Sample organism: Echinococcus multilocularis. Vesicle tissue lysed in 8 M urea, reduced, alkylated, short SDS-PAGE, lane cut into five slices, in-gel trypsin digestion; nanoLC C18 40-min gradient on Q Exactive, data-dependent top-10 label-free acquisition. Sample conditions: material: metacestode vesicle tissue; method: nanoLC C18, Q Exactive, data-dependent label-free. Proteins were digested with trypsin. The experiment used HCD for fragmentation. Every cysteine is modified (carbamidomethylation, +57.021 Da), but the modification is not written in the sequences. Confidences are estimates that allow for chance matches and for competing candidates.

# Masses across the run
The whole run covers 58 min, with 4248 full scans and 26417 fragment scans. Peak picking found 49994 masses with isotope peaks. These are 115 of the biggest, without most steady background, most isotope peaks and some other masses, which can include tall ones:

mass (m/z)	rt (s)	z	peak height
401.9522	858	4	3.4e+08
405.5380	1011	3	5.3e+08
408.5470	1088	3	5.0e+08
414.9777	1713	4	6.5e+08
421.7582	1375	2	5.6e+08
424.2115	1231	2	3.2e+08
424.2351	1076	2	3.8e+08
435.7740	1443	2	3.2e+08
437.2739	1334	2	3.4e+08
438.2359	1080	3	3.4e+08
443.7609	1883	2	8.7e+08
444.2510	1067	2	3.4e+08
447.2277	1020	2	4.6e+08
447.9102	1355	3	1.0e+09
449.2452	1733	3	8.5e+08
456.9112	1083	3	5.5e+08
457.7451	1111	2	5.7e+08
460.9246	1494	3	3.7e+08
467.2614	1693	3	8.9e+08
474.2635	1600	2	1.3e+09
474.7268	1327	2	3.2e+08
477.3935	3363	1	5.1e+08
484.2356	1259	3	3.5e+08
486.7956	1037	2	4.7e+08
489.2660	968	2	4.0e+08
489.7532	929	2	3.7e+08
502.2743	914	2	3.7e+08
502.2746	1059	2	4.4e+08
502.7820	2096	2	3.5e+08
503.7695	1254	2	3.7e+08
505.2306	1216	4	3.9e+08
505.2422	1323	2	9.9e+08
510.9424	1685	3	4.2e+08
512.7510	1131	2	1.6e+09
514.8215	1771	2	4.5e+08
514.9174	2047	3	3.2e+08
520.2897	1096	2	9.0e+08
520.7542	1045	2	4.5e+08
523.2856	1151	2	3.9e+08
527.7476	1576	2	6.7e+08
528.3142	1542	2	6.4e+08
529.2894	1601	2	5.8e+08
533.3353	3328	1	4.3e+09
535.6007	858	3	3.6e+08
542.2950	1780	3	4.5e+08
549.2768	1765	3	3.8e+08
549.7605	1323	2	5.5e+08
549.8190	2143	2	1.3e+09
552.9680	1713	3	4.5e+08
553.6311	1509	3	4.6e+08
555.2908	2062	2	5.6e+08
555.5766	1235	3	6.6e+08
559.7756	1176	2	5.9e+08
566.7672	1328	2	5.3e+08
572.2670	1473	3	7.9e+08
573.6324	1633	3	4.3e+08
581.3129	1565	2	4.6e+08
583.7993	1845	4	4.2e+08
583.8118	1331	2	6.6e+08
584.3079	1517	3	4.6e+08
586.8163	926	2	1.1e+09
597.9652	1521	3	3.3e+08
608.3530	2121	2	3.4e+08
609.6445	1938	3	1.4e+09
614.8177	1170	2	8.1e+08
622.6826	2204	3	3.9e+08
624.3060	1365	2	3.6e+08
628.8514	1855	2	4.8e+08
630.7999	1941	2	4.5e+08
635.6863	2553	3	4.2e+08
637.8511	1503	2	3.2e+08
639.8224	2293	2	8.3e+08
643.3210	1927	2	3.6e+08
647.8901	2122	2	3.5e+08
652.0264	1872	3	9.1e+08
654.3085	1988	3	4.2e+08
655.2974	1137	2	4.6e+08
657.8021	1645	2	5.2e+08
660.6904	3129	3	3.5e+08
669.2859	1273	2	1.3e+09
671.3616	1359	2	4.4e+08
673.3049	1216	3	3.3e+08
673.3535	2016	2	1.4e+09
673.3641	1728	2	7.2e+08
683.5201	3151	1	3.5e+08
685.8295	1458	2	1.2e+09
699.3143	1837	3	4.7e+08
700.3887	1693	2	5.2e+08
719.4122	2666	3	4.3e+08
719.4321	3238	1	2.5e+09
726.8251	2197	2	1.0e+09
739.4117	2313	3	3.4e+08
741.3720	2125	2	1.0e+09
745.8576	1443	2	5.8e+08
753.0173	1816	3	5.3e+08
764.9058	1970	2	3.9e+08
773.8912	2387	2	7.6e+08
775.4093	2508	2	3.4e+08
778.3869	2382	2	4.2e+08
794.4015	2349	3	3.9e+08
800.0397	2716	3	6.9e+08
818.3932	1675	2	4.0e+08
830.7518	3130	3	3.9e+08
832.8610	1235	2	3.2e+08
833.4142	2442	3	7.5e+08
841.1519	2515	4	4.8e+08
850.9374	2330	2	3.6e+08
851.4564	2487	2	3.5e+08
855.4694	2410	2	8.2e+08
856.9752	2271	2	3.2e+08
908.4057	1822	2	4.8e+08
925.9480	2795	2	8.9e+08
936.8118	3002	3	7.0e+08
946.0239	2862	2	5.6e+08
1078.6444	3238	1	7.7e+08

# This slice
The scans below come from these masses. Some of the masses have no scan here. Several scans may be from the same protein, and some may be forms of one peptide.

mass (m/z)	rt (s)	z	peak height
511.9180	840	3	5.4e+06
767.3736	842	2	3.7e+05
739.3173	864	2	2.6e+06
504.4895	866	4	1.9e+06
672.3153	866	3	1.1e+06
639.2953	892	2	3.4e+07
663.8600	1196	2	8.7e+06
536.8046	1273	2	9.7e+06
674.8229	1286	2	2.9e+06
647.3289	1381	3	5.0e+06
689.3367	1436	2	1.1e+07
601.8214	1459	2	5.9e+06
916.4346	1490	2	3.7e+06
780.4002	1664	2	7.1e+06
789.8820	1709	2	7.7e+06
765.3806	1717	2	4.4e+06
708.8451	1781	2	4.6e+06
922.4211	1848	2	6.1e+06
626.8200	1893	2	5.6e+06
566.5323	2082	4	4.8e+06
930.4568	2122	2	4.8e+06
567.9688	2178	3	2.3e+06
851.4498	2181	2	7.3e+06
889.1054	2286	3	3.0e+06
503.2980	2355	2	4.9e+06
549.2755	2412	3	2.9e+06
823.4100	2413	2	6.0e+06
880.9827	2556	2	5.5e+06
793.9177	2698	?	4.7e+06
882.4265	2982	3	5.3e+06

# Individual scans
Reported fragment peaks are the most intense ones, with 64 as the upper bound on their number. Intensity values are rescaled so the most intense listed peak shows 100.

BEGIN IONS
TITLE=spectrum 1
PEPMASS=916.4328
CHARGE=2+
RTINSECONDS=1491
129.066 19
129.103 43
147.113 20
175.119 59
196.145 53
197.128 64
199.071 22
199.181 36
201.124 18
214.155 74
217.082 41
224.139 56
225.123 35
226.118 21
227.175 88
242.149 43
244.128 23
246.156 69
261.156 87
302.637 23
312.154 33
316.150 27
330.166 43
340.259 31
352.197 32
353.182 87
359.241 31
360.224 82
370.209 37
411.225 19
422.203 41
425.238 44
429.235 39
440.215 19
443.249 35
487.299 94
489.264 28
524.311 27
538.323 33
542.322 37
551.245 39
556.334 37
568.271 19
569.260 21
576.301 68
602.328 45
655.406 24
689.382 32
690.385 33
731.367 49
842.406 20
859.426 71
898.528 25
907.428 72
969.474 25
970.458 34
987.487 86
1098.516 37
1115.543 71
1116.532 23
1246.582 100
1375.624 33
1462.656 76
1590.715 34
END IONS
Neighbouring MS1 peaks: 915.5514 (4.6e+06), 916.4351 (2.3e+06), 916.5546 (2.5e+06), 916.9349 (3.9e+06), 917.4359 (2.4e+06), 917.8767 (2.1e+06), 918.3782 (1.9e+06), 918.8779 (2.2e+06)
What each peak is: 175.119 -> y1+; 199.071 -> int(SE-H2O); 214.155 -> a2+; 217.082 -> int(SE); 224.139 -> b2-H2O+; 225.123 -> b2-NH3+; 242.149 -> b2+; 246.156 -> y2+; 352.197 -> b3-H2O+; 353.182 -> b3-NH3+; 359.241 -> y3+; 370.209 -> b3+; 440.215 -> b4-NH3+; 487.299 -> y4+; 568.271 -> b5-H2O+; 569.260 -> b5-NH3+; 602.328 -> y5+; 731.367 -> y6+; 842.406 -> y7-NH3+; 859.426 -> y7+; 907.428 -> p-H2O++; 969.474 -> y8-H2O+; 970.458 -> y8-NH3+; 987.487 -> y8+; 1098.516 -> y9-NH3+; 1115.543 -> y9+; 1246.582 -> y10+; 1375.624 -> y11+; 1462.656 -> y12+; 1590.715 -> y13+
Best match: QLQSEMQQQEDQIAR [0.99]

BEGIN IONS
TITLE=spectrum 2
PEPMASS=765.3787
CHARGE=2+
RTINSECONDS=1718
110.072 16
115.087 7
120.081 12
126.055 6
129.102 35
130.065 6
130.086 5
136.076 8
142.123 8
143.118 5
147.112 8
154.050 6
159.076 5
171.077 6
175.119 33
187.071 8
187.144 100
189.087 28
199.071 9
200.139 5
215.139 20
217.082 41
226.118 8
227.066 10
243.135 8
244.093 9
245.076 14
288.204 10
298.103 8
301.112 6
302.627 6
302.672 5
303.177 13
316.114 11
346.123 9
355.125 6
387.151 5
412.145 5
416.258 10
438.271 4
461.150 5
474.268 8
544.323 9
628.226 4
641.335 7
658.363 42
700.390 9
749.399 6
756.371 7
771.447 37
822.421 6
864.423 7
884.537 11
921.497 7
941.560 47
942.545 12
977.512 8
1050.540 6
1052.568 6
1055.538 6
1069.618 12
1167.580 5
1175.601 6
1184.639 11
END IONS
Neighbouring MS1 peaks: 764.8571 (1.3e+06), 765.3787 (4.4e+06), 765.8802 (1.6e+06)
What each peak is: 175.119 -> y1+; 189.087 -> a2+; 199.071 -> b2-H2O+; 217.082 -> b2+; 227.066 -> int(ED-H2O); 244.093 -> int(DQ); 245.076 -> int(ED); 301.112 -> int(DQG); 303.177 -> y2+; 346.123 -> b3+; 416.258 -> y3+; 461.150 -> b4+; 544.323 -> y4+; 628.226 -> b6-H2O+; 641.335 -> y5-NH3+; 658.363 -> y5+; 756.371 -> p-H2O++; 771.447 -> y6+; 884.537 -> y7+; 941.560 -> y8+; 1052.568 -> y9-NH3+; 1069.618 -> y9+; 1184.639 -> y10+
Best match: SEEDQGLINQLQR [0.99]

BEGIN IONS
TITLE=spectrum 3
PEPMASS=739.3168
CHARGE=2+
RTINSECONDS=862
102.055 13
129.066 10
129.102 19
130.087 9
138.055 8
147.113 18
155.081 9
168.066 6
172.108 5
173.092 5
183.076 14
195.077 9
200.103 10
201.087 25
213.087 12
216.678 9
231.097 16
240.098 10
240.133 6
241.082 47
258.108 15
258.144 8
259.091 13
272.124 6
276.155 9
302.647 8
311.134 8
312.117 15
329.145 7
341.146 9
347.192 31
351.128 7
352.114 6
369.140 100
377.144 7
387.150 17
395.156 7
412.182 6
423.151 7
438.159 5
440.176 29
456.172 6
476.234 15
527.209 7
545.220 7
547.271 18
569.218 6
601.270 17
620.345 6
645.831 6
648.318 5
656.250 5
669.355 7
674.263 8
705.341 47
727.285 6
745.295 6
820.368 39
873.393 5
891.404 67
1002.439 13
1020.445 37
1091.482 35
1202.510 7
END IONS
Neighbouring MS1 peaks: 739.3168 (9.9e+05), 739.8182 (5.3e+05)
What each peak is: 102.055 -> a1+; 129.102 -> y1-H2O+; 130.087 -> y1-NH3+; 147.113 -> y1+; 155.081 -> int(TA-H2O); 172.108 -> int(QA-CO); 173.092 -> int(TA); 183.076 -> int(AE-H2O); 200.103 -> int(QA); 201.087 -> int(AE); 231.097 -> a2+; 240.098 -> int(EQ-H2O); 241.082 -> b2-H2O+; 258.108 -> int(EQ); 258.144 -> y2-H2O+; 259.091 -> b2+; 272.124 -> int(AEA); 276.155 -> y2+; 311.134 -> int(EQA-H2O); 329.145 -> int(EQA); 347.192 -> y3+; 369.140 -> b3-H2O+; 387.150 -> b3+; 440.176 -> b4-H2O+; 476.234 -> y4+; 547.271 -> y5+; 569.218 -> b5-H2O+; 601.270 -> y12-H2O++; 648.318 -> y6+; 705.341 -> y7+; 820.368 -> y8+; 873.393 -> y9-H2O+; 891.404 -> y9+; 1002.439 -> y10-H2O+; 1020.445 -> y10+; 1091.482 -> y11+; 1202.510 -> y12-NH3+
Best match: EEQAEADGTAEAEK [0.99]

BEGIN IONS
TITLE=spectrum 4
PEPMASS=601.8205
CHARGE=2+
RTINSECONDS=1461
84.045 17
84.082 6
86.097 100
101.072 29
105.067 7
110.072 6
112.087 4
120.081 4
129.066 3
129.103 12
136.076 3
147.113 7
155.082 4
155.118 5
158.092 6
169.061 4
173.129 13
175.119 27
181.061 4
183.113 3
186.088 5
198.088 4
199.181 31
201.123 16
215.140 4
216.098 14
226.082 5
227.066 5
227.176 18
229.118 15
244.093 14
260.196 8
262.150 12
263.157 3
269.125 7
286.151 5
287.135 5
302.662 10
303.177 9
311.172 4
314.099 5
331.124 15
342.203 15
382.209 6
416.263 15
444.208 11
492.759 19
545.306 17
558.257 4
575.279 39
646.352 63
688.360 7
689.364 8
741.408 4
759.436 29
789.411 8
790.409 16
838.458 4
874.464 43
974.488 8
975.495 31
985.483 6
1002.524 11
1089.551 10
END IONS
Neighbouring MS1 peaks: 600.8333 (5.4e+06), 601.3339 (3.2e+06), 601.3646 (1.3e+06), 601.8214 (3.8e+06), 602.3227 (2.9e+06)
What each peak is: 84.045 -> imm. E-H2O; 86.097 -> imm. L/I; 101.072 -> imm. Q; 112.087 -> imm. R-NH3; 158.092 -> y1-NH3+; 173.129 -> a2+; 175.119 -> y1+; 183.113 -> b2-H2O+; 198.088 -> int(SQ-H2O); 201.123 -> b2+; 215.140 -> int(IT); 216.098 -> int(SQ); 229.118 -> int(DI); 244.093 -> int(QD); 286.151 -> y2-NH3+; 303.177 -> y2+; 311.172 -> b3-H2O+; 331.124 -> int(SQD); 416.263 -> y3+; 444.208 -> b4+; 492.759 -> y8-H2O++; 545.306 -> y4+; 646.352 -> y5+; 759.436 -> y6+; 874.464 -> y7+; 985.483 -> y8-NH3+; 1002.524 -> y8+; 1089.551 -> y9+
Best match: LSQDITELQR [0.99]
Probable second peptide in the scan: LLGQTIPSESR, 2+, precursor 600.83. Ions: 227.176 -> b2+; 262.150 -> y2+; 575.279 -> y5+; 688.360 -> y6+; 789.411 -> y7+; 974.488 -> y9+

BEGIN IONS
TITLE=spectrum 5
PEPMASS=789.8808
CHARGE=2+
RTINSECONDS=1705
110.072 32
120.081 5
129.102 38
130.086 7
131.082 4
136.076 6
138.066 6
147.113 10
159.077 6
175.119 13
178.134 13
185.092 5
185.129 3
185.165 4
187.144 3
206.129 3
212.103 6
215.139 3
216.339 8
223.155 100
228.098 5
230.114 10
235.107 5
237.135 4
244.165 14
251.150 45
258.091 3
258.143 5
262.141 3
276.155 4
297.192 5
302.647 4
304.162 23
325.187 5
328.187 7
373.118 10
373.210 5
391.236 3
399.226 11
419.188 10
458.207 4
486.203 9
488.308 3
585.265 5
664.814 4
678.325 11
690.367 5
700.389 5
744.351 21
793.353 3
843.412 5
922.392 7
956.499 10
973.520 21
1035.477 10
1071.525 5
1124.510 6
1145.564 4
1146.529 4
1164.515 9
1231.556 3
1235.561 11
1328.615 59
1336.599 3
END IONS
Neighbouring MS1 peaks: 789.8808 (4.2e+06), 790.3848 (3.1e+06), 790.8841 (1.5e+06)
What each peak is: 129.102 -> y1-H2O+; 130.086 -> y1-NH3+; 147.113 -> y1+; 212.103 -> b3-H2O+; 230.114 -> b3+; 258.143 -> y2-H2O+; 276.155 -> y2+; 325.187 -> b4-H2O+; 678.325 -> y5+; 793.353 -> y6+; 922.392 -> y7+; 1035.477 -> y8+; 1164.515 -> y9+; 1235.561 -> y10+
Best match: AGTLAELEDMRDEK isolated at M+1 [0.99]
Probable second peptide in the scan: HIPCDIVPIDDER, 2+, precursor 789.88. Ions: 175.119 -> y1+; 251.150 -> b2+; 304.162 -> y2+; 419.188 -> y3+; 744.351 -> y6+; 956.499 -> y8+; 1071.525 -> y9+; 1231.556 -> y10+; 1328.615 -> y11+

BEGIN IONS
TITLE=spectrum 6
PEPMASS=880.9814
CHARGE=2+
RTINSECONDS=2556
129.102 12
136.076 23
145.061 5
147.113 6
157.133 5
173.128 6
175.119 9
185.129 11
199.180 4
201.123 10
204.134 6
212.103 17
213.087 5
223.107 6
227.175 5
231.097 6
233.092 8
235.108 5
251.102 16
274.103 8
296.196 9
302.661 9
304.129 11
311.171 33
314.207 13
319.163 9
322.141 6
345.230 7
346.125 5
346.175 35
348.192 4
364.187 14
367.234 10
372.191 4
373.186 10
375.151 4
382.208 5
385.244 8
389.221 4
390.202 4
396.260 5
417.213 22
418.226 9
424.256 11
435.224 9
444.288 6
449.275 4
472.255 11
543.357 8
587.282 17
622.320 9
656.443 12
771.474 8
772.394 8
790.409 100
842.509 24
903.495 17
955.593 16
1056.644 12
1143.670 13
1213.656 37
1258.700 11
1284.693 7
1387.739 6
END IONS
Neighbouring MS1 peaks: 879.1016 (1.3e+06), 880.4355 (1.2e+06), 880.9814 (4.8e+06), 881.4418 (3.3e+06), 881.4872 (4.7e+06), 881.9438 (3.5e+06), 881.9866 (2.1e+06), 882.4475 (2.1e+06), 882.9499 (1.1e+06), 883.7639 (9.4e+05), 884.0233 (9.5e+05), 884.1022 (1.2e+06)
What each peak is: 129.102 -> y1-H2O+; 136.076 -> imm. Y; 147.113 -> y1+; 157.133 -> int(LA-CO); 173.128 -> int(SI-CO); 185.129 -> int(LA); 199.180 -> int(IL-CO); 201.123 -> int(SI); 204.134 -> y2+; 212.103 -> int(PN); 223.107 -> a2+; 227.175 -> int(IL); 233.092 -> b2-H2O+; 251.102 -> b2+; 296.196 -> int(SIL-H2O); 311.171 -> int(PNV); 314.207 -> int(SIL); 319.163 -> y3+; 346.175 -> b3-H2O+; 364.187 -> b3+; 373.186 -> int(PAGF); 382.208 -> int(APNV); 385.244 -> int(SILA); 418.226 -> y4+; 424.256 -> int(PNVI); 472.255 -> int(PAGFV); 587.282 -> int(PAGFVD); 622.320 -> y6+; 772.394 -> y8-H2O+; 790.409 -> y8+; 903.495 -> y9+; 1213.656 -> y12+; 1284.693 -> y13+
Best match: YSILAPNVIPAGFVDGK [0.99]
Probable second peptide in the scan: SGETEDSTIADIVVGLR, 2+, precursor 881.45. Ions: 145.061 -> b2+; 175.119 -> y1+; 274.103 -> b3+; 375.151 -> b4+; 543.357 -> y5+; 656.443 -> y6+; 771.474 -> y7+; 842.509 -> y8+; 955.593 -> y9+; 1056.644 -> y10+; 1143.670 -> y11+; 1258.700 -> y12+; 1387.739 -> y13+

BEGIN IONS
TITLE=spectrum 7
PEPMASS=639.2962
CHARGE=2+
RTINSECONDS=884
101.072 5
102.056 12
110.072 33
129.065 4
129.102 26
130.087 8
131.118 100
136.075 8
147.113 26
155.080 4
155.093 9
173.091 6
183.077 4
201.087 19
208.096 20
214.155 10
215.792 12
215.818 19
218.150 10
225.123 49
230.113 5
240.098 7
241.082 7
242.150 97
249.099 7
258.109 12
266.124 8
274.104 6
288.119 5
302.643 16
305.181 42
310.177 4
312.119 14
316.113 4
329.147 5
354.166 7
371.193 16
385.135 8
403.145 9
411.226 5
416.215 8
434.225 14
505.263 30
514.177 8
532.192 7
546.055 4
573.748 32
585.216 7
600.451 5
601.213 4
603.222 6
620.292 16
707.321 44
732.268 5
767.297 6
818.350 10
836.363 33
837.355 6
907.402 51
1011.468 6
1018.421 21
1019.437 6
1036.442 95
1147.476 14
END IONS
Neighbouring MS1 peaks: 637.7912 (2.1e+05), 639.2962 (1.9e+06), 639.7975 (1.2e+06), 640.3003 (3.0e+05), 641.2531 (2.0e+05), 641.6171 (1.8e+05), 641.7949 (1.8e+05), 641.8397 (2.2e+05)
What each peak is: 101.072 -> imm. Q; 102.056 -> imm. E; 129.102 -> y1-H2O+; 130.087 -> y1-NH3+; 147.113 -> y1+; 173.091 -> int(EA-CO); 183.077 -> int(EA-H2O); 201.087 -> int(EA); 214.155 -> a2+; 218.150 -> y2+; 225.123 -> b2-NH3+; 230.113 -> int(QE-CO); 240.098 -> int(QE-H2O); 242.150 -> b2+; 258.109 -> int(QE); 274.104 -> int(SDA); 288.119 -> int(AES); 305.181 -> y3+; 316.113 -> int(DAE); 329.147 -> int(QEA); 354.166 -> y7++; 371.193 -> b3+; 403.145 -> int(AESD); 416.215 -> y4-H2O+; 434.225 -> y4+; 505.263 -> y5+; 573.748 -> y11-H2O++; 620.292 -> y6+; 707.321 -> y7+; 818.350 -> y8-H2O+; 836.363 -> y8+; 907.402 -> y9+; 1036.442 -> y10+; 1147.476 -> y11-NH3+
Best match: LQEAESDAESAK [0.99]

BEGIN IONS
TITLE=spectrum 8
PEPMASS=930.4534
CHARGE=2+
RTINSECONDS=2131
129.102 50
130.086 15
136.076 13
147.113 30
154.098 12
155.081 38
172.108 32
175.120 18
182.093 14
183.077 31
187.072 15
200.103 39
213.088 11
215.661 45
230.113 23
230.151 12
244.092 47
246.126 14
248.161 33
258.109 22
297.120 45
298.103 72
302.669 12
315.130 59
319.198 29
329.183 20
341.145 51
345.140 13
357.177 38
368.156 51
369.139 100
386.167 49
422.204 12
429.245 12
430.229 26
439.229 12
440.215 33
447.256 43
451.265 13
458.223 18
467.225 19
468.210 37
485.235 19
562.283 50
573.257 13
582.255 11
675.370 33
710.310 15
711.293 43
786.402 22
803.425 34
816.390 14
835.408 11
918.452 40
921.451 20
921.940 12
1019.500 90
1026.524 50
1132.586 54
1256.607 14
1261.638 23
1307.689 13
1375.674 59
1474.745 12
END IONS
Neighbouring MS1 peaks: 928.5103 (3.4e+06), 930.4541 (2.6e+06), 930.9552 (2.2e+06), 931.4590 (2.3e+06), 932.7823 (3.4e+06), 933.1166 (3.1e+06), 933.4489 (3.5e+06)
What each peak is: 129.102 -> y1-H2O+; 130.086 -> y1-NH3+; 147.113 -> y1+; 172.108 -> a2+; 182.093 -> b2-H2O+; 183.077 -> b2-NH3+; 187.072 -> int(AD); 200.103 -> b2+; 230.151 -> y2-H2O+; 244.092 -> int(NE); 248.161 -> y2+; 258.109 -> int(ADA); 297.120 -> b3-H2O+; 298.103 -> b3-NH3+; 315.130 -> b3+; 319.198 -> y3+; 345.140 -> int(TDQ); 357.177 -> int(NEI); 368.156 -> b4-H2O+; 369.139 -> b4-NH3+; 386.167 -> b4+; 429.245 -> y4-H2O+; 430.229 -> y4-NH3+; 447.256 -> y4+; 458.223 -> int(NEIT); 467.225 -> b5-H2O+; 468.210 -> b5-NH3+; 485.235 -> b5+; 562.283 -> y5+; 582.255 -> b6-NH3+; 675.370 -> y6+; 710.310 -> b7-H2O+; 711.293 -> b7-NH3+; 786.402 -> y7-NH3+; 803.425 -> y7+; 918.452 -> y8+; 921.451 -> p-H2O++; 921.940 -> p-NH3++; 1019.500 -> y9+; 1132.586 -> y10+; 1261.638 -> y11+; 1375.674 -> y12+; 1474.745 -> y13+
Best match: QADAVNEITDQLDQATK [0.99]

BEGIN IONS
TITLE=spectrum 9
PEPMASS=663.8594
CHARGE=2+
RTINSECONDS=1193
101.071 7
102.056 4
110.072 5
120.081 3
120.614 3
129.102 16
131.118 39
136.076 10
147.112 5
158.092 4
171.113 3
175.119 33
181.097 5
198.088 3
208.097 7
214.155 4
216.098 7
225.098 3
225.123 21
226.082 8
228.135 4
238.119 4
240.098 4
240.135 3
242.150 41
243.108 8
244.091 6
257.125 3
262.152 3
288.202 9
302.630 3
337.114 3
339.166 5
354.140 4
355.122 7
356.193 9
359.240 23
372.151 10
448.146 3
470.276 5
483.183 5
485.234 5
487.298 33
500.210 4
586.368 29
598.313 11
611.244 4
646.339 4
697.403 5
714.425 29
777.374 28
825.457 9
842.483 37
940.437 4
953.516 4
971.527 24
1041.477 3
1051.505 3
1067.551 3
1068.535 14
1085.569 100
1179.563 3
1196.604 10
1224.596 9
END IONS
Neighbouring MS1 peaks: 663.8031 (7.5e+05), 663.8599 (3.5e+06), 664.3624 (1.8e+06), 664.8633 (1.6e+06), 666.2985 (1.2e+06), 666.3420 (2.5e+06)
What each peak is: 101.071 -> imm. Q; 102.056 -> imm. E; 158.092 -> y1-NH3+; 175.119 -> y1+; 214.155 -> a2+; 216.098 -> int(NE-CO); 225.123 -> b2-NH3+; 226.082 -> int(NE-H2O); 228.135 -> int(QV); 242.150 -> b2+; 243.108 -> int(QN); 244.091 -> int(NE); 257.125 -> int(QQ); 288.202 -> y2+; 339.166 -> b3-NH3+; 354.140 -> int(QNE-H2O); 356.193 -> b3+; 359.240 -> y3+; 372.151 -> int(QNE); 470.276 -> y4-NH3+; 485.234 -> b4+; 487.298 -> y4+; 500.210 -> int(QNEQ); 586.368 -> y5+; 598.313 -> y10-H2O++; 697.403 -> y6-NH3+; 714.425 -> y6+; 825.457 -> y7-NH3+; 842.483 -> y7+; 953.516 -> y8-H2O+; 971.527 -> y8+; 1067.551 -> y9-H2O+; 1068.535 -> y9-NH3+; 1085.569 -> y9+; 1196.604 -> y10-NH3+
Best match: IQNEQQVQALR [0.99]

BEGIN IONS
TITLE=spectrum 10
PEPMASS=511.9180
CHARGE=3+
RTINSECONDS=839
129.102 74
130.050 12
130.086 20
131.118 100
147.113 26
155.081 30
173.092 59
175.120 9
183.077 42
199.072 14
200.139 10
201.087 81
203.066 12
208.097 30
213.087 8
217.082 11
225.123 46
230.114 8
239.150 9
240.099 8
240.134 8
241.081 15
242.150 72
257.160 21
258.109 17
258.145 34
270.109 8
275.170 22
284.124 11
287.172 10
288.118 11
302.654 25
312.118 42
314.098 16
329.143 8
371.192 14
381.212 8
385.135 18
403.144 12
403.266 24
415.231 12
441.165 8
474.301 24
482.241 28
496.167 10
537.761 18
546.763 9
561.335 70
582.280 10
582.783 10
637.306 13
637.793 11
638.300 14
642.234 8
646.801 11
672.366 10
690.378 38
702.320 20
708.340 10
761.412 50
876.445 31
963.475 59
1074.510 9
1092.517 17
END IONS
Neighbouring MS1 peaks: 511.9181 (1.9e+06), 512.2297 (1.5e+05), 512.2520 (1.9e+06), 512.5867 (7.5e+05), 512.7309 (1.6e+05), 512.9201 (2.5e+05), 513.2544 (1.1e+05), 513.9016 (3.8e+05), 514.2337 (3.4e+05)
Compared with scan 7, the neutral mass is about 256.15 Da heavier. The peaks in common include scan 7's b2+, b3+ and y1+. Shifted by that mass: scan 7's y2+ to 474.301 (y4+ here), y3+ to 561.335 (y5+ here), y4+ to 690.378 (y6+ here), y5+ to 761.412 (y7+ here), y6+ to 876.445 (y8+ here).
What each peak is: 129.102 -> y1-H2O+; 130.086 -> y1-NH3+; 147.113 -> y1+; 173.092 -> int(EA-CO); 183.077 -> int(EA-H2O); 199.072 -> int(ES-H2O); 200.139 -> int(AK); 201.087 -> int(EA); 203.066 -> int(SD); 217.082 -> int(ES); 225.123 -> b2-NH3+; 230.114 -> int(QE-CO); 240.099 -> int(QE-H2O); 242.150 -> b2+; 257.160 -> y2-H2O+; 258.109 -> int(QE); 258.145 -> y2-NH3+; 270.109 -> int(AES-H2O); 275.170 -> y2+; 287.172 -> int(SAK); 288.118 -> int(AES); 329.143 -> int(QEA); 371.192 -> b3+; 381.212 -> y7++; 403.144 -> int(AESD); 403.266 -> y3+; 415.231 -> int(SAKQ); 474.301 -> y4+; 482.241 -> y9++; 537.761 -> y10-H2O++; 546.763 -> y10++; 561.335 -> y5+; 582.280 -> y11++; 582.783 -> y11++ isotope; 637.793 -> y12-H2O++; 638.300 -> y12-H2O++ isotope; 646.801 -> y12++; 672.366 -> y6-H2O+; 690.378 -> y6+; 702.320 -> y13-NH3++; 761.412 -> y7+; 876.445 -> y8+; 963.475 -> y9+; 1074.510 -> y10-H2O+; 1092.517 -> y10+
Best match: LQEAESDAESAKQK [0.99]

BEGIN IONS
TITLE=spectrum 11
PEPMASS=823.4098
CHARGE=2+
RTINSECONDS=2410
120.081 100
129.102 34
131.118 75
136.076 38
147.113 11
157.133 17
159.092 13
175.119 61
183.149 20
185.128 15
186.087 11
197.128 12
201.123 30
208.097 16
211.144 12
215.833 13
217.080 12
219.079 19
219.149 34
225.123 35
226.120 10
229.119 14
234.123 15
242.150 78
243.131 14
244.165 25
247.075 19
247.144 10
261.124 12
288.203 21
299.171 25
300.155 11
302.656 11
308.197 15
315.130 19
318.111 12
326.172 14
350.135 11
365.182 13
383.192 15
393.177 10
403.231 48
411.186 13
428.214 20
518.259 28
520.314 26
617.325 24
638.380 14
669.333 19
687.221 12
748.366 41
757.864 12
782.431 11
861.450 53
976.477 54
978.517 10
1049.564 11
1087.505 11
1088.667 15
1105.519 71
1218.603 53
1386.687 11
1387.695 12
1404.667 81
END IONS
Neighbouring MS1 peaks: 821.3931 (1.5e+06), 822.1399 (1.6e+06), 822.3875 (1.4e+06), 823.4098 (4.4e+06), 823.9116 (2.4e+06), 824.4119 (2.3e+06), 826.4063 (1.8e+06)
What each peak is: 175.119 -> y1+; 186.087 -> int(QG); 201.123 -> int(DL-CO); 225.123 -> b2-NH3+; 229.119 -> int(DL); 242.150 -> b2+; 299.171 -> b3+; 300.155 -> int(GEI); 315.130 -> int(QGE); 403.231 -> y3+; 411.186 -> b4-NH3+; 428.214 -> b4+; 518.259 -> y4+; 617.325 -> y5+; 748.366 -> y6+; 757.864 -> y13-H2O++; 861.450 -> y7+; 976.477 -> y8+; 1087.505 -> y9-H2O+; 1105.519 -> y9+; 1218.603 -> y10+; 1404.667 -> y12+
Best match: LQGEIEDLMVDVER [0.99]

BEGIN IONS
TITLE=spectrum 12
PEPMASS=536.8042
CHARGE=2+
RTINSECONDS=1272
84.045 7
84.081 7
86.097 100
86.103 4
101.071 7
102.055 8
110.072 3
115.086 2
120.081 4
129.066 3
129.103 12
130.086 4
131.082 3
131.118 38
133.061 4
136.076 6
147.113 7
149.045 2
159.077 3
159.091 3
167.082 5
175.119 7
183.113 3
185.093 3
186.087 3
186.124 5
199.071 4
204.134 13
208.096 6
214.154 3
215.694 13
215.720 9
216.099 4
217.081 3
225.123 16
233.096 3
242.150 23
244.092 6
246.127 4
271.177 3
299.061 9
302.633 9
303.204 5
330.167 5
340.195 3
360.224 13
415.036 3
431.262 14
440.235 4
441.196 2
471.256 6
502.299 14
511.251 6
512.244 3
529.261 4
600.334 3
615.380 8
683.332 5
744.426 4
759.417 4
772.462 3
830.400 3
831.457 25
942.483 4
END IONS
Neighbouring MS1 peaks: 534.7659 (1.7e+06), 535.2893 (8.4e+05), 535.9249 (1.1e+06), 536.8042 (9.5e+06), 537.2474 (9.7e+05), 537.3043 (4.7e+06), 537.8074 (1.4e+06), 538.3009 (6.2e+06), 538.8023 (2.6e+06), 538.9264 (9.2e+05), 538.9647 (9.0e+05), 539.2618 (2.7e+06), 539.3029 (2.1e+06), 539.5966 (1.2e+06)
What each peak is: 84.045 -> imm. E-H2O; 84.081 -> imm. K-NH3; 86.097 -> imm. L/I; 101.071 -> imm. Q; 102.055 -> imm. E; 129.066 -> int(AG); 129.103 -> y1-H2O+; 130.086 -> y1-NH3+; 147.113 -> y1+; 186.124 -> y2-H2O+; 199.071 -> int(SE-H2O); 204.134 -> y2+; 214.154 -> a2+; 216.099 -> int(QS); 217.081 -> int(SE); 225.123 -> b2-NH3+; 242.150 -> b2+; 303.204 -> y3+; 330.167 -> int(SEL); 360.224 -> y4+; 431.262 -> y5+; 441.196 -> b4-NH3+; 471.256 -> y10-H2O++; 502.299 -> y6+; 615.380 -> y7+; 744.426 -> y8+; 831.457 -> y9+; 942.483 -> y10-NH3+
Best match: LQSELAAGVGK [0.99]

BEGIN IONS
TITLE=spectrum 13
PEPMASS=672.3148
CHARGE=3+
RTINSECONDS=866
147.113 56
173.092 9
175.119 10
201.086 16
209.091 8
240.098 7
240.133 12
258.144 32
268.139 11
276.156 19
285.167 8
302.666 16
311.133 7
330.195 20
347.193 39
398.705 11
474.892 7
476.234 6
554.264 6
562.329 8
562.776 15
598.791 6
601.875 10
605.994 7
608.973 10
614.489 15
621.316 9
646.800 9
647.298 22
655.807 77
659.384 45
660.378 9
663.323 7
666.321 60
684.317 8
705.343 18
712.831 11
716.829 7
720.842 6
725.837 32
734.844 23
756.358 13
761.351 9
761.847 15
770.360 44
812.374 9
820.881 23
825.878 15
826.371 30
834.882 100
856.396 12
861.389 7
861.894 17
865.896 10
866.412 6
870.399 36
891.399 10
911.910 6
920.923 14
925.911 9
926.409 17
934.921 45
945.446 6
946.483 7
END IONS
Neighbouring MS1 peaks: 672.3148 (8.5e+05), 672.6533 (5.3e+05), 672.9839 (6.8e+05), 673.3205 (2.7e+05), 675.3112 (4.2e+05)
Against scan 3, this peptide measures about 537.30 Da heavier. The peaks in common include that scan's y1+, y2+, y3+, y4+, y7+ and y9+.
What each peak is: 147.113 -> y1+; 173.092 -> int(TA); 201.086 -> int(AE); 258.144 -> y2-H2O+; 268.139 -> b2-NH3+; 276.156 -> y2+; 285.167 -> b2+; 347.193 -> y3+; 398.705 -> b6++; 476.234 -> y4+; 554.264 -> b9-NH3++; 562.776 -> b9++; 646.800 -> b11-H2O++; 647.298 -> b11-NH3++; 655.807 -> b11++; 666.321 -> p-H2O+++; 684.317 -> b12++; 705.343 -> y7+; 725.837 -> b13-H2O++; 734.844 -> b13++; 761.351 -> b14-H2O++; 761.847 -> b14-NH3++; 770.360 -> b14++; 825.878 -> b15-H2O++; 826.371 -> b15-NH3++; 834.882 -> b15++; 861.389 -> b16-H2O++; 861.894 -> b16-NH3++; 865.896 -> y16++; 870.399 -> b16++; 891.399 -> y9+; 925.911 -> b17-H2O++; 926.409 -> b17-NH3++; 934.921 -> b17++
Best match: QRPREEQAEADGTAEAEK [0.90]

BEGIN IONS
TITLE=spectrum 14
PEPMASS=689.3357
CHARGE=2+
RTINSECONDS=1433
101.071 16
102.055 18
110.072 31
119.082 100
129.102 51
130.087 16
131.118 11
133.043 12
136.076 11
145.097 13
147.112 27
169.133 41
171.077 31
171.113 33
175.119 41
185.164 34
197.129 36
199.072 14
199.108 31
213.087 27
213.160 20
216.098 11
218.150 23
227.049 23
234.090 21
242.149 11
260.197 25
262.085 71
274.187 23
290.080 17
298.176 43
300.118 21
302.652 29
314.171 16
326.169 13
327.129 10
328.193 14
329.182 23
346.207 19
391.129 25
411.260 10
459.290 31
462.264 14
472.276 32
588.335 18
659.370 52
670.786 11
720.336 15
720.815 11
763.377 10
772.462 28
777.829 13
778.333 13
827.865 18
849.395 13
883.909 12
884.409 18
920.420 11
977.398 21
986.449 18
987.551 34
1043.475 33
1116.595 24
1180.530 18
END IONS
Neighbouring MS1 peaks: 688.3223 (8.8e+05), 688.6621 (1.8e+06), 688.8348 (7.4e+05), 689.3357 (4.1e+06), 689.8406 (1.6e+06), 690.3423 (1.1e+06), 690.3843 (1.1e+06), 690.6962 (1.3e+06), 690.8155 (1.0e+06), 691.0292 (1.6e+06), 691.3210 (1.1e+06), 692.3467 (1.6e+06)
What each peak is: 101.071 -> imm. Q; 102.055 -> imm. E; 129.102 -> y1-H2O+; 130.087 -> y1-NH3+; 133.043 -> imm. C(cam); 147.112 -> y1+; 218.150 -> y2+; 234.090 -> a2+; 262.085 -> b2+; 314.171 -> int(LAE); 329.182 -> y3-NH3+; 346.207 -> y3+; 391.129 -> b3+; 459.290 -> y4+; 588.335 -> y5+; 659.370 -> y6+; 772.462 -> y7+; 987.551 -> y9+; 1116.595 -> y10+
Best match: TCESQLAELQAK [0.99]
Probable second peptide in the scan: TPVIVDVCHGHEEESSIR, 3+, precursor 688.66. Ions: 175.119 -> y1+; 199.108 -> b2+; 298.176 -> b3+; 411.260 -> b4+; 462.264 -> y4+; 849.395 -> y7+; 986.449 -> y8+; 1043.475 -> y9+; 1180.530 -> y10+

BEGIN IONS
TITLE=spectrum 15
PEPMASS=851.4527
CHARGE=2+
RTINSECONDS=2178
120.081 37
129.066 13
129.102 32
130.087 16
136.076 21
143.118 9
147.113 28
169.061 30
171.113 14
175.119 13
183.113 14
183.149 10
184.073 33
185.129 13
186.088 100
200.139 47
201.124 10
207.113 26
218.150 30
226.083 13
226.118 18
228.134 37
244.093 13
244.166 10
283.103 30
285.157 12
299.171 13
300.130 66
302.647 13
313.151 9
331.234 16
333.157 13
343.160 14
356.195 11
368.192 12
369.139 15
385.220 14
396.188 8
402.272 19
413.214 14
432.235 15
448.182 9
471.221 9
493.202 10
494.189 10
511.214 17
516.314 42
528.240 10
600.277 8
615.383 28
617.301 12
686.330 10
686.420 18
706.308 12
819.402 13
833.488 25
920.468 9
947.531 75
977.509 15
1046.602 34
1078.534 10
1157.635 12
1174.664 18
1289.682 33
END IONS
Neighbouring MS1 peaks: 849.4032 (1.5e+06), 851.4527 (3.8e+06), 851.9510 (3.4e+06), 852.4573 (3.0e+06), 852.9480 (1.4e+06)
What each peak is: 120.081 -> imm. F; 129.102 -> y1-H2O+; 130.087 -> y1-NH3+; 143.118 -> int(AV-CO); 147.113 -> y1+; 169.061 -> b2-NH3+; 171.113 -> int(AV); 185.129 -> int(AL); 186.088 -> b2+; 200.139 -> y2-H2O+; 201.124 -> y2-NH3+; 218.150 -> y2+; 228.134 -> int(NL); 244.093 -> int(DQ); 283.103 -> b3-NH3+; 285.157 -> int(AVN); 299.171 -> int(NAL); 300.130 -> b3+; 331.234 -> y3+; 333.157 -> int(NFA); 343.160 -> int(NLD); 356.195 -> int(QNL); 385.220 -> a4+; 396.188 -> b4-NH3+; 402.272 -> y4+; 413.214 -> b4+; 471.221 -> int(QNLD); 511.214 -> b5-NH3+; 516.314 -> y5+; 528.240 -> b5+; 615.383 -> y6+; 686.420 -> y7+; 833.488 -> y8+; 947.531 -> y9+; 1046.602 -> y10+; 1157.635 -> y11-NH3+; 1174.664 -> y11+; 1289.682 -> y12+
Best match: GQNLDQVNFAVNALAK [0.99]

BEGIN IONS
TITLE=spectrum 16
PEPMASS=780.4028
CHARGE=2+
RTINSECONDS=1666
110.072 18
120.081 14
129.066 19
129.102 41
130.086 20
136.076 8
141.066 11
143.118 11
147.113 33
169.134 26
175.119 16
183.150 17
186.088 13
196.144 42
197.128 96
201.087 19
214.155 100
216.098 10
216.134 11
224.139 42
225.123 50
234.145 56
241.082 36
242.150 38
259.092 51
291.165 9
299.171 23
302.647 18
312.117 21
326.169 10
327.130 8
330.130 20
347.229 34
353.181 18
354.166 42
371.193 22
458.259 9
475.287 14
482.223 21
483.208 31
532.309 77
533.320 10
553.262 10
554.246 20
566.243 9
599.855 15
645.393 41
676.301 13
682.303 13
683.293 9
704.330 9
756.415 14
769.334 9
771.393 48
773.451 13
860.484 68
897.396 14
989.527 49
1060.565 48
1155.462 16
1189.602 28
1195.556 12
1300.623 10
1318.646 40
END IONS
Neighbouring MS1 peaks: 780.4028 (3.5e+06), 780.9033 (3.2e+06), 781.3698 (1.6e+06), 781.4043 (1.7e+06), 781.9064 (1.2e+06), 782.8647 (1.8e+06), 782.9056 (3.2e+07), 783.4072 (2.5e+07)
What each peak is: 129.102 -> y1-H2O+; 130.086 -> y1-NH3+; 147.113 -> y1+; 186.088 -> int(GQ); 201.087 -> int(EA); 214.155 -> a2+; 216.098 -> int(SQ); 216.134 -> y2-H2O+; 224.139 -> b2-H2O+; 225.123 -> b2-NH3+; 234.145 -> y2+; 241.082 -> int(EE-H2O); 242.150 -> b2+; 259.092 -> int(EE); 299.171 -> int(QLG); 312.117 -> int(EEA-H2O); 330.130 -> int(EEA); 347.229 -> y3+; 353.181 -> b3-H2O+; 354.166 -> b3-NH3+; 371.193 -> b3+; 458.259 -> y4-NH3+; 475.287 -> y4+; 482.223 -> b4-H2O+; 483.208 -> b4-NH3+; 532.309 -> y5+; 553.262 -> b5-H2O+; 554.246 -> b5-NH3+; 645.393 -> y6+; 682.303 -> b6-H2O+; 683.293 -> b6-NH3+; 769.334 -> b7-H2O+; 771.393 -> p-H2O++; 773.451 -> y7+; 860.484 -> y8+; 897.396 -> b8-H2O+; 989.527 -> y9+; 1060.565 -> y10+; 1189.602 -> y11+; 1195.556 -> b11-H2O+; 1318.646 -> y12+
Best match: QLEEAESQLGQLSK [0.99]

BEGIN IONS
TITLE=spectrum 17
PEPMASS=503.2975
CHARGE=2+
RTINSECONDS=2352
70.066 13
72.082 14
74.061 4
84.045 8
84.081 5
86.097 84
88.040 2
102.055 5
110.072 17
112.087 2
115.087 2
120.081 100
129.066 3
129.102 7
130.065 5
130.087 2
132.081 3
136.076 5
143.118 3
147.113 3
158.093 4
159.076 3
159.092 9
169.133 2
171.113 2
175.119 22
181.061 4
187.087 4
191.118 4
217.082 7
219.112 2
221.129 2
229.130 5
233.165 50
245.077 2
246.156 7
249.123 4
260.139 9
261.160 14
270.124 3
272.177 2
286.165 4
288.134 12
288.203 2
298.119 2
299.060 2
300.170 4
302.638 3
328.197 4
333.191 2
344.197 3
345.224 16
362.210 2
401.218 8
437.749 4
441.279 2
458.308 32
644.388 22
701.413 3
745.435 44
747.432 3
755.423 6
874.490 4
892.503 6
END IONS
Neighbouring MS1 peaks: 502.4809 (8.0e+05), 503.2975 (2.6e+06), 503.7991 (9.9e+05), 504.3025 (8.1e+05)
What each peak is: 72.082 -> imm. V; 74.061 -> imm. T; 86.097 -> imm. L/I; 112.087 -> imm. R-NH3; 120.081 -> imm. F; 143.118 -> int(VA-CO); 158.093 -> y1-NH3+; 159.092 -> imm. W; 171.113 -> int(VA); 175.119 -> y1+; 221.129 -> int(FT-CO); 229.130 -> y2-NH3+; 233.165 -> a2+; 246.156 -> y2+; 249.123 -> int(FT); 260.139 -> int(TW-CO); 261.160 -> b2+; 270.124 -> int(TW-H2O); 272.177 -> int(WL-CO); 288.134 -> int(TW); 300.170 -> int(WL); 328.197 -> y3-NH3+; 344.197 -> b3-H2O+; 345.224 -> y3+; 362.210 -> b3+; 401.218 -> int(TWL); 437.749 -> y7-H2O++; 441.279 -> y4-NH3+; 458.308 -> y4+; 644.388 -> y5+; 745.435 -> y6+; 874.490 -> y7-H2O+; 892.503 -> y7+
Best match: LFTWLVAR [0.99]

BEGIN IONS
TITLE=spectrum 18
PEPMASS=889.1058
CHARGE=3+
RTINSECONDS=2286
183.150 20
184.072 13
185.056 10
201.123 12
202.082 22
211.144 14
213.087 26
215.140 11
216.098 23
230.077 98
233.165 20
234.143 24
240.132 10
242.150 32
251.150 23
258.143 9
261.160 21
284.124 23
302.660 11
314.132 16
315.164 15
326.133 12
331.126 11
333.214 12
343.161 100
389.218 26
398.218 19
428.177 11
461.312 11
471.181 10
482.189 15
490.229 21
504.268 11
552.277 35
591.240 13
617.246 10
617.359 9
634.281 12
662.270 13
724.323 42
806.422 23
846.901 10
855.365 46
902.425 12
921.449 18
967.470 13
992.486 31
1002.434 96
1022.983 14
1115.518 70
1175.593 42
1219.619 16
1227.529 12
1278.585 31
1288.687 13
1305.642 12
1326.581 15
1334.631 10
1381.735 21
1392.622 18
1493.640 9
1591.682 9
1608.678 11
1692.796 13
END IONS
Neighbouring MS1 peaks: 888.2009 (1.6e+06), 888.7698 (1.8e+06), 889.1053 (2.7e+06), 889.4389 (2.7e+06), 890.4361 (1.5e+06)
What each peak is: 202.082 -> a2+; 230.077 -> b2+; 234.143 -> y2+; 315.164 -> a3+; 326.133 -> b3-NH3+; 333.214 -> y3+; 343.161 -> b3+; 389.218 -> int(FLQ); 461.312 -> y4+; 490.229 -> b4+; 806.422 -> y7+; 846.901 -> y15++; 902.425 -> y16-NH3++; 921.449 -> y8+; 967.470 -> y17++; 992.486 -> y9+; 1022.983 -> y18-NH3++; 1219.619 -> y11+; 1334.631 -> y12+; 1692.796 -> y15+
Best match: NDIFLQLQTEQDNLADSEEKVSK isolated at M+1 [0.99]

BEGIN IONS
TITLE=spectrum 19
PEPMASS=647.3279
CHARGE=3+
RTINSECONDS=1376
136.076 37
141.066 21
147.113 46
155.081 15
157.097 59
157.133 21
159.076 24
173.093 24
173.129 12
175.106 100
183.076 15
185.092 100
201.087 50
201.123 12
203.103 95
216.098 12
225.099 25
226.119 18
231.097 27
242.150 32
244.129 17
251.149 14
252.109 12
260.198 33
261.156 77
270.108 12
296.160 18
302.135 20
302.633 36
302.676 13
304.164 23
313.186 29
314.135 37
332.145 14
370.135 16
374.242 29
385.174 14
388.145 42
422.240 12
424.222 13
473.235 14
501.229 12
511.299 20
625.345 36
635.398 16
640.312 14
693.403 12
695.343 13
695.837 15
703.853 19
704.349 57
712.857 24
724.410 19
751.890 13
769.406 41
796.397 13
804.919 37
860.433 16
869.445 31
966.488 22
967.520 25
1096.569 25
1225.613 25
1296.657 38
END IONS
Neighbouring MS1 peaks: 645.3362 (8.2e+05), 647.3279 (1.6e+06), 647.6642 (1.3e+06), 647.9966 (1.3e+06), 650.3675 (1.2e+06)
What each peak is: 147.113 -> y1+; 173.093 -> int(EA-CO); 175.106 -> a2+; 183.076 -> int(EA-H2O); 185.092 -> b2-H2O+; 201.087 -> int(EA); 203.103 -> b2+; 231.097 -> int(TE); 242.150 -> int(LQ); 244.129 -> y2-NH3+; 251.149 -> int(HL); 252.109 -> int(NH); 261.156 -> y2+; 302.135 -> int(TEA); 313.186 -> int(ALQ); 314.135 -> b3-H2O+; 332.145 -> b3+; 374.242 -> y3+; 385.174 -> b4-H2O+; 511.299 -> y4+; 625.345 -> y5+; 640.312 -> y11-NH3++; 703.853 -> y12-H2O++; 704.349 -> y12-NH3++; 712.857 -> y12++; 724.410 -> y6+; 769.406 -> y13++; 796.397 -> y14-NH3++; 804.919 -> y14++; 860.433 -> y15-H2O++; 869.445 -> y15++; 967.520 -> y8+; 1096.569 -> y9+; 1225.613 -> y10+; 1296.657 -> y11+
Best match: TTEALQAEEDKVNHLNK [0.99]

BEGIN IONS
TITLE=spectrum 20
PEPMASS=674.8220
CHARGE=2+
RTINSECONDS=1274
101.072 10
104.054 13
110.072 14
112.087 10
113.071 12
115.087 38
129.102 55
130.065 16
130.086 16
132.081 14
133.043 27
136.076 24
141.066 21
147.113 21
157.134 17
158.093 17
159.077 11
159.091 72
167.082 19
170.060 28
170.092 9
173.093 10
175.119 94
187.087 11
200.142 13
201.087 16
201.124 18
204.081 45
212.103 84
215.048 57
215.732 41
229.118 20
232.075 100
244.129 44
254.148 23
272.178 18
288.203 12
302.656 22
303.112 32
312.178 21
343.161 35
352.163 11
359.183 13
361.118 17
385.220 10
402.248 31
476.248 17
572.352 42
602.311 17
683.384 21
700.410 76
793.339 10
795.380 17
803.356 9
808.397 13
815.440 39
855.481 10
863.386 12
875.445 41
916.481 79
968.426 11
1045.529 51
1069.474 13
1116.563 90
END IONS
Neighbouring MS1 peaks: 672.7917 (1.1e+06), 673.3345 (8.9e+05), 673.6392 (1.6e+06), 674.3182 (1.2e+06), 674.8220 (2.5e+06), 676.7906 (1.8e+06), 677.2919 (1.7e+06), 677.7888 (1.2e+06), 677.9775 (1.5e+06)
What each peak is: 101.072 -> imm. Q; 112.087 -> imm. R-NH3; 133.043 -> imm. C(cam); 158.093 -> y1-NH3+; 173.093 -> int(AE-CO); 175.119 -> y1+; 201.087 -> int(AE); 204.081 -> a2+; 232.075 -> b2+; 288.203 -> y2+; 303.112 -> b3+; 361.118 -> int(CAE); 385.220 -> y3-NH3+; 402.248 -> y3+; 572.352 -> y5+; 683.384 -> y6-NH3+; 700.410 -> y6+; 815.440 -> y7+; 916.481 -> y8+; 1045.529 -> y9+; 1116.563 -> y10+
Best match: ACAETDQGINLR isolated at M+1 [0.99]

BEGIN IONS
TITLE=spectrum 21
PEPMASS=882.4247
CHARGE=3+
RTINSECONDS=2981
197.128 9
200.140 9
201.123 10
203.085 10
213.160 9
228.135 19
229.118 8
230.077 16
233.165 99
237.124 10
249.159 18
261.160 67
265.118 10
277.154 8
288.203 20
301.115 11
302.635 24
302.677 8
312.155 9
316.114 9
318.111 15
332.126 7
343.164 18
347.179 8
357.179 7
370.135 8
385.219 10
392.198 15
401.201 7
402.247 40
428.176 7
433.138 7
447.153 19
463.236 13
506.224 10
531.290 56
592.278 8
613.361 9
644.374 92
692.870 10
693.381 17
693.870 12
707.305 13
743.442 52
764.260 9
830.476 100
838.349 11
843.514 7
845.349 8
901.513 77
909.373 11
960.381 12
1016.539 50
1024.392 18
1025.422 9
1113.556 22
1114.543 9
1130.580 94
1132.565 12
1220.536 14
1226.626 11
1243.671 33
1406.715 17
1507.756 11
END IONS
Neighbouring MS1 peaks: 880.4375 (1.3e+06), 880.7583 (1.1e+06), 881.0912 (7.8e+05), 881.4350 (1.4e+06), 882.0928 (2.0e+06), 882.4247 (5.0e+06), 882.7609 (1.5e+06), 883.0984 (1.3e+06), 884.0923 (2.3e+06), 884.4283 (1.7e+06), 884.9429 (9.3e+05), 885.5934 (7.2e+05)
What each peak is: 200.140 -> int(LN-CO); 201.123 -> int(DL-CO); 203.085 -> int(MA); 213.160 -> int(VL); 228.135 -> int(LN); 229.118 -> int(DL); 230.077 -> int(ND); 233.165 -> a2+; 237.124 -> int(TY-CO); 249.159 -> int(YL-CO); 261.160 -> b2+; 265.118 -> int(TY); 277.154 -> int(YL); 288.203 -> y2+; 301.115 -> int(NDA); 316.114 -> int(AED); 318.111 -> int(DMA); 332.126 -> int(MAE); 357.179 -> int(LEN); 385.219 -> y3-NH3+; 392.198 -> b3+; 401.201 -> int(ADLT); 402.247 -> y3+; 433.138 -> int(DMAD); 447.153 -> int(MAED); 463.236 -> b4+; 506.224 -> int(YLND); 531.290 -> y4+; 592.278 -> b5+; 644.374 -> y5+; 707.305 -> b6+; 743.442 -> y6+; 830.476 -> y7+; 838.349 -> b7+; 901.513 -> y8+; 909.373 -> b8+; 1016.539 -> y9+; 1113.556 -> y10-NH3+; 1130.580 -> y10+; 1220.536 -> b11-H2O+; 1226.626 -> y11-NH3+; 1243.671 -> y11+; 1406.715 -> y12+; 1507.756 -> y13+
Best match: FIMAEDMADLTYLNDASVLENLR isolated at M+1 [0.99]

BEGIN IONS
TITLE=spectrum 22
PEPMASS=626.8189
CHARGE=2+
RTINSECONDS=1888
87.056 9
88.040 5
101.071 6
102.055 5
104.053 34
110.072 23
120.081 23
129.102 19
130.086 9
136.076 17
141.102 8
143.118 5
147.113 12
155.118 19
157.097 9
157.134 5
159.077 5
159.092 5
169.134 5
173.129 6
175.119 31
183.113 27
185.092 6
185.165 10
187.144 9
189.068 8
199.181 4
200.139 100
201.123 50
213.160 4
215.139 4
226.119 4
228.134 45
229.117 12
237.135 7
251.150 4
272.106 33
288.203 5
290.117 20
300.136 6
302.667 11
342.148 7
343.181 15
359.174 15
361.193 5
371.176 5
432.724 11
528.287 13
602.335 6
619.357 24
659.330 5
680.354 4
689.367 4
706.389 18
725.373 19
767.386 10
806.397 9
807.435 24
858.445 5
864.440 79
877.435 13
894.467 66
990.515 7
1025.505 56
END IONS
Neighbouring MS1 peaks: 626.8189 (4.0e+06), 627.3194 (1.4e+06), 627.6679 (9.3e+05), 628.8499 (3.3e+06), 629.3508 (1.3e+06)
What each peak is: 87.056 -> a1+; 104.053 -> imm. M; 120.081 -> imm. F; 157.097 -> int(SP-CO); 175.119 -> y1+; 185.092 -> int(SP); 200.139 -> a2+; 228.134 -> b2+; 288.203 -> y2+; 342.148 -> b3-NH3+; 359.174 -> b3+; 602.335 -> y5-NH3+; 619.357 -> y5+; 689.367 -> y6-NH3+; 706.389 -> y6+; 807.435 -> y7+; 877.435 -> y8-NH3+; 894.467 -> y8+; 1025.505 -> y9+
Best match: NLMSTSPSFIR [0.99]

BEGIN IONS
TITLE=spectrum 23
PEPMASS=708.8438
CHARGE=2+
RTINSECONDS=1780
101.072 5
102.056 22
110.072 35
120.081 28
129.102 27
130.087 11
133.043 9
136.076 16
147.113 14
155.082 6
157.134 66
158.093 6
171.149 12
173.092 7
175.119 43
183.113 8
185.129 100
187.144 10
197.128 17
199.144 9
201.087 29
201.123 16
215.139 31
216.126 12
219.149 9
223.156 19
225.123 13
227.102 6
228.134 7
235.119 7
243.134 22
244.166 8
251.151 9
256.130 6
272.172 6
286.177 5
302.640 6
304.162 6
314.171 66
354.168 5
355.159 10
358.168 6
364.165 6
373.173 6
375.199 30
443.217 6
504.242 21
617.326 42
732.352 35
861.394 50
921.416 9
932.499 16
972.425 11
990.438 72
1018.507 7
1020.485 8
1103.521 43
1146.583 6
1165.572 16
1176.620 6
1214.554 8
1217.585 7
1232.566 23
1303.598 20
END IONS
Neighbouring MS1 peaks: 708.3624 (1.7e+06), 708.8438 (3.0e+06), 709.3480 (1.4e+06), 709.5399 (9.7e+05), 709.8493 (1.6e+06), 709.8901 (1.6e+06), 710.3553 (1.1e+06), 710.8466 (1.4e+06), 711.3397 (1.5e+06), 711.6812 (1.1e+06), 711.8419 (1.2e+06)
What each peak is: 102.056 -> imm. E; 157.134 -> a2+; 158.093 -> y1-NH3+; 173.092 -> int(AE-CO); 175.119 -> y1+; 185.129 -> b2+; 201.087 -> int(AE); 215.139 -> int(EL-CO); 225.123 -> int(EL-H2O); 243.134 -> int(EL); 286.177 -> a3+; 304.162 -> y2+; 314.171 -> b3+; 358.168 -> y3-NH3+; 375.199 -> y3+; 443.217 -> int(AELE); 504.242 -> y4+; 617.326 -> y5+; 732.352 -> y6+; 861.394 -> y7+; 972.425 -> y8-H2O+; 990.438 -> y8+; 1103.521 -> y9+; 1214.554 -> y10-H2O+; 1232.566 -> y10+; 1303.598 -> y11+
Best match: IAELEEDLEAER [0.99]

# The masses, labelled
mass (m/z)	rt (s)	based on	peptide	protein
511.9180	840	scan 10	LQEAESDAESAKQK	Myosin heavy chain (A0A068YE18)
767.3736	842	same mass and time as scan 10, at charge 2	LQEAESDAESAKQK	Myosin heavy chain (A0A068YE18)
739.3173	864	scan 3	EEQAEADGTAEAEK	Myosin heavy chain (A0A068YE18)
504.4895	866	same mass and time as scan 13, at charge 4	QRPREEQAEADGTAEAEK	Myosin heavy chain (A0A068YE18)
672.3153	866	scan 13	QRPREEQAEADGTAEAEK	Myosin heavy chain (A0A068YE18)
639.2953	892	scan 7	LQEAESDAESAK	Myosin heavy chain (A0A068YE18)
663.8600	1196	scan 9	IQNEQQVQALR	Myosin heavy chain (A0A068YE18)
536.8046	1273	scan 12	LQSELAAGVGK	Myosin heavy chain (A0A068YE18)
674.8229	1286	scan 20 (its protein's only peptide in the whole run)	ACAETDQGINLR isolated at M+1	S-formylglutathione hydrolase (A0A068XXJ5) (rests on one peptide)
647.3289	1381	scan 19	TTEALQAEEDKVNHLNK	Myosin heavy chain (A0A068YE18)
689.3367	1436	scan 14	TCESQLAELQAK	Myosin heavy chain (A0A068YE18)
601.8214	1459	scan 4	LSQDITELQR	Myosin heavy chain (A0A068YE18)
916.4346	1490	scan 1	QLQSEMQQQEDQIAR	Myosin heavy chain (A0A068YE18)
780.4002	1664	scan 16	QLEEAESQLGQLSK	Myosin heavy chain (A0A068YE18)
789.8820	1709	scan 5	AGTLAELEDMRDEK isolated at M+1	Myosin heavy chain (A0A068YE18)
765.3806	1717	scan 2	SEEDQGLINQLQR	Myosin heavy chain (A0A068YE18)
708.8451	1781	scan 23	IAELEEDLEAER	Myosin heavy chain (A0A068YE18)
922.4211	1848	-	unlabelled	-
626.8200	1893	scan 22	NLMSTSPSFIR	Myosin heavy chain (A0A068YE18)
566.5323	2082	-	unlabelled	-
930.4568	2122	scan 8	QADAVNEITDQLDQATK	Myosin heavy chain (A0A068YE18)
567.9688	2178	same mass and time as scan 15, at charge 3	GQNLDQVNFAVNALAK	Myosin heavy chain (A0A068YE18)
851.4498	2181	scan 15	GQNLDQVNFAVNALAK	Myosin heavy chain (A0A068YE18)
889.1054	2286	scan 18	NDIFLQLQTEQDNLADSEEKVSK isolated at M+1	Myosin heavy chain (A0A068YE18)
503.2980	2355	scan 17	LFTWLVAR	Myosin heavy chain (A0A068YE18)
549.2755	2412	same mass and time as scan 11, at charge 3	LQGEIEDLMVDVER	Myosin heavy chain (A0A068YE18)
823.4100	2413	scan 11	LQGEIEDLMVDVER	Myosin heavy chain (A0A068YE18)
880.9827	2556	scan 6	YSILAPNVIPAGFVDGK	Myosin heavy chain (A0A068YE18)
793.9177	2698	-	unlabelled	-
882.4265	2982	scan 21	FIMAEDMADLTYLNDASVLENLR isolated at M+1	Myosin heavy chain (A0A068YE18)

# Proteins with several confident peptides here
- Scans 1, 2, 3, 4, 5, 6, 7, 8, 9, 10, 11, 12, 13, 14, 15, 16, 17, 18, 19, 21, 22 and 23: 22 peptides of Myosin heavy chain (EmuJ_000920900, A0A068YE18). These scans cover residues 80-102, 361-378, 409-424, 430-437, 649-659, 710-726, 754-767, 872-894, 964-978, 993-1009, 1081-1093, 1102-1113, 1170-1180, 1183-1199, 1238-1249, 1267-1290, 1351-1361, 1382-1395 and 1406-1419 of its 1950 residues.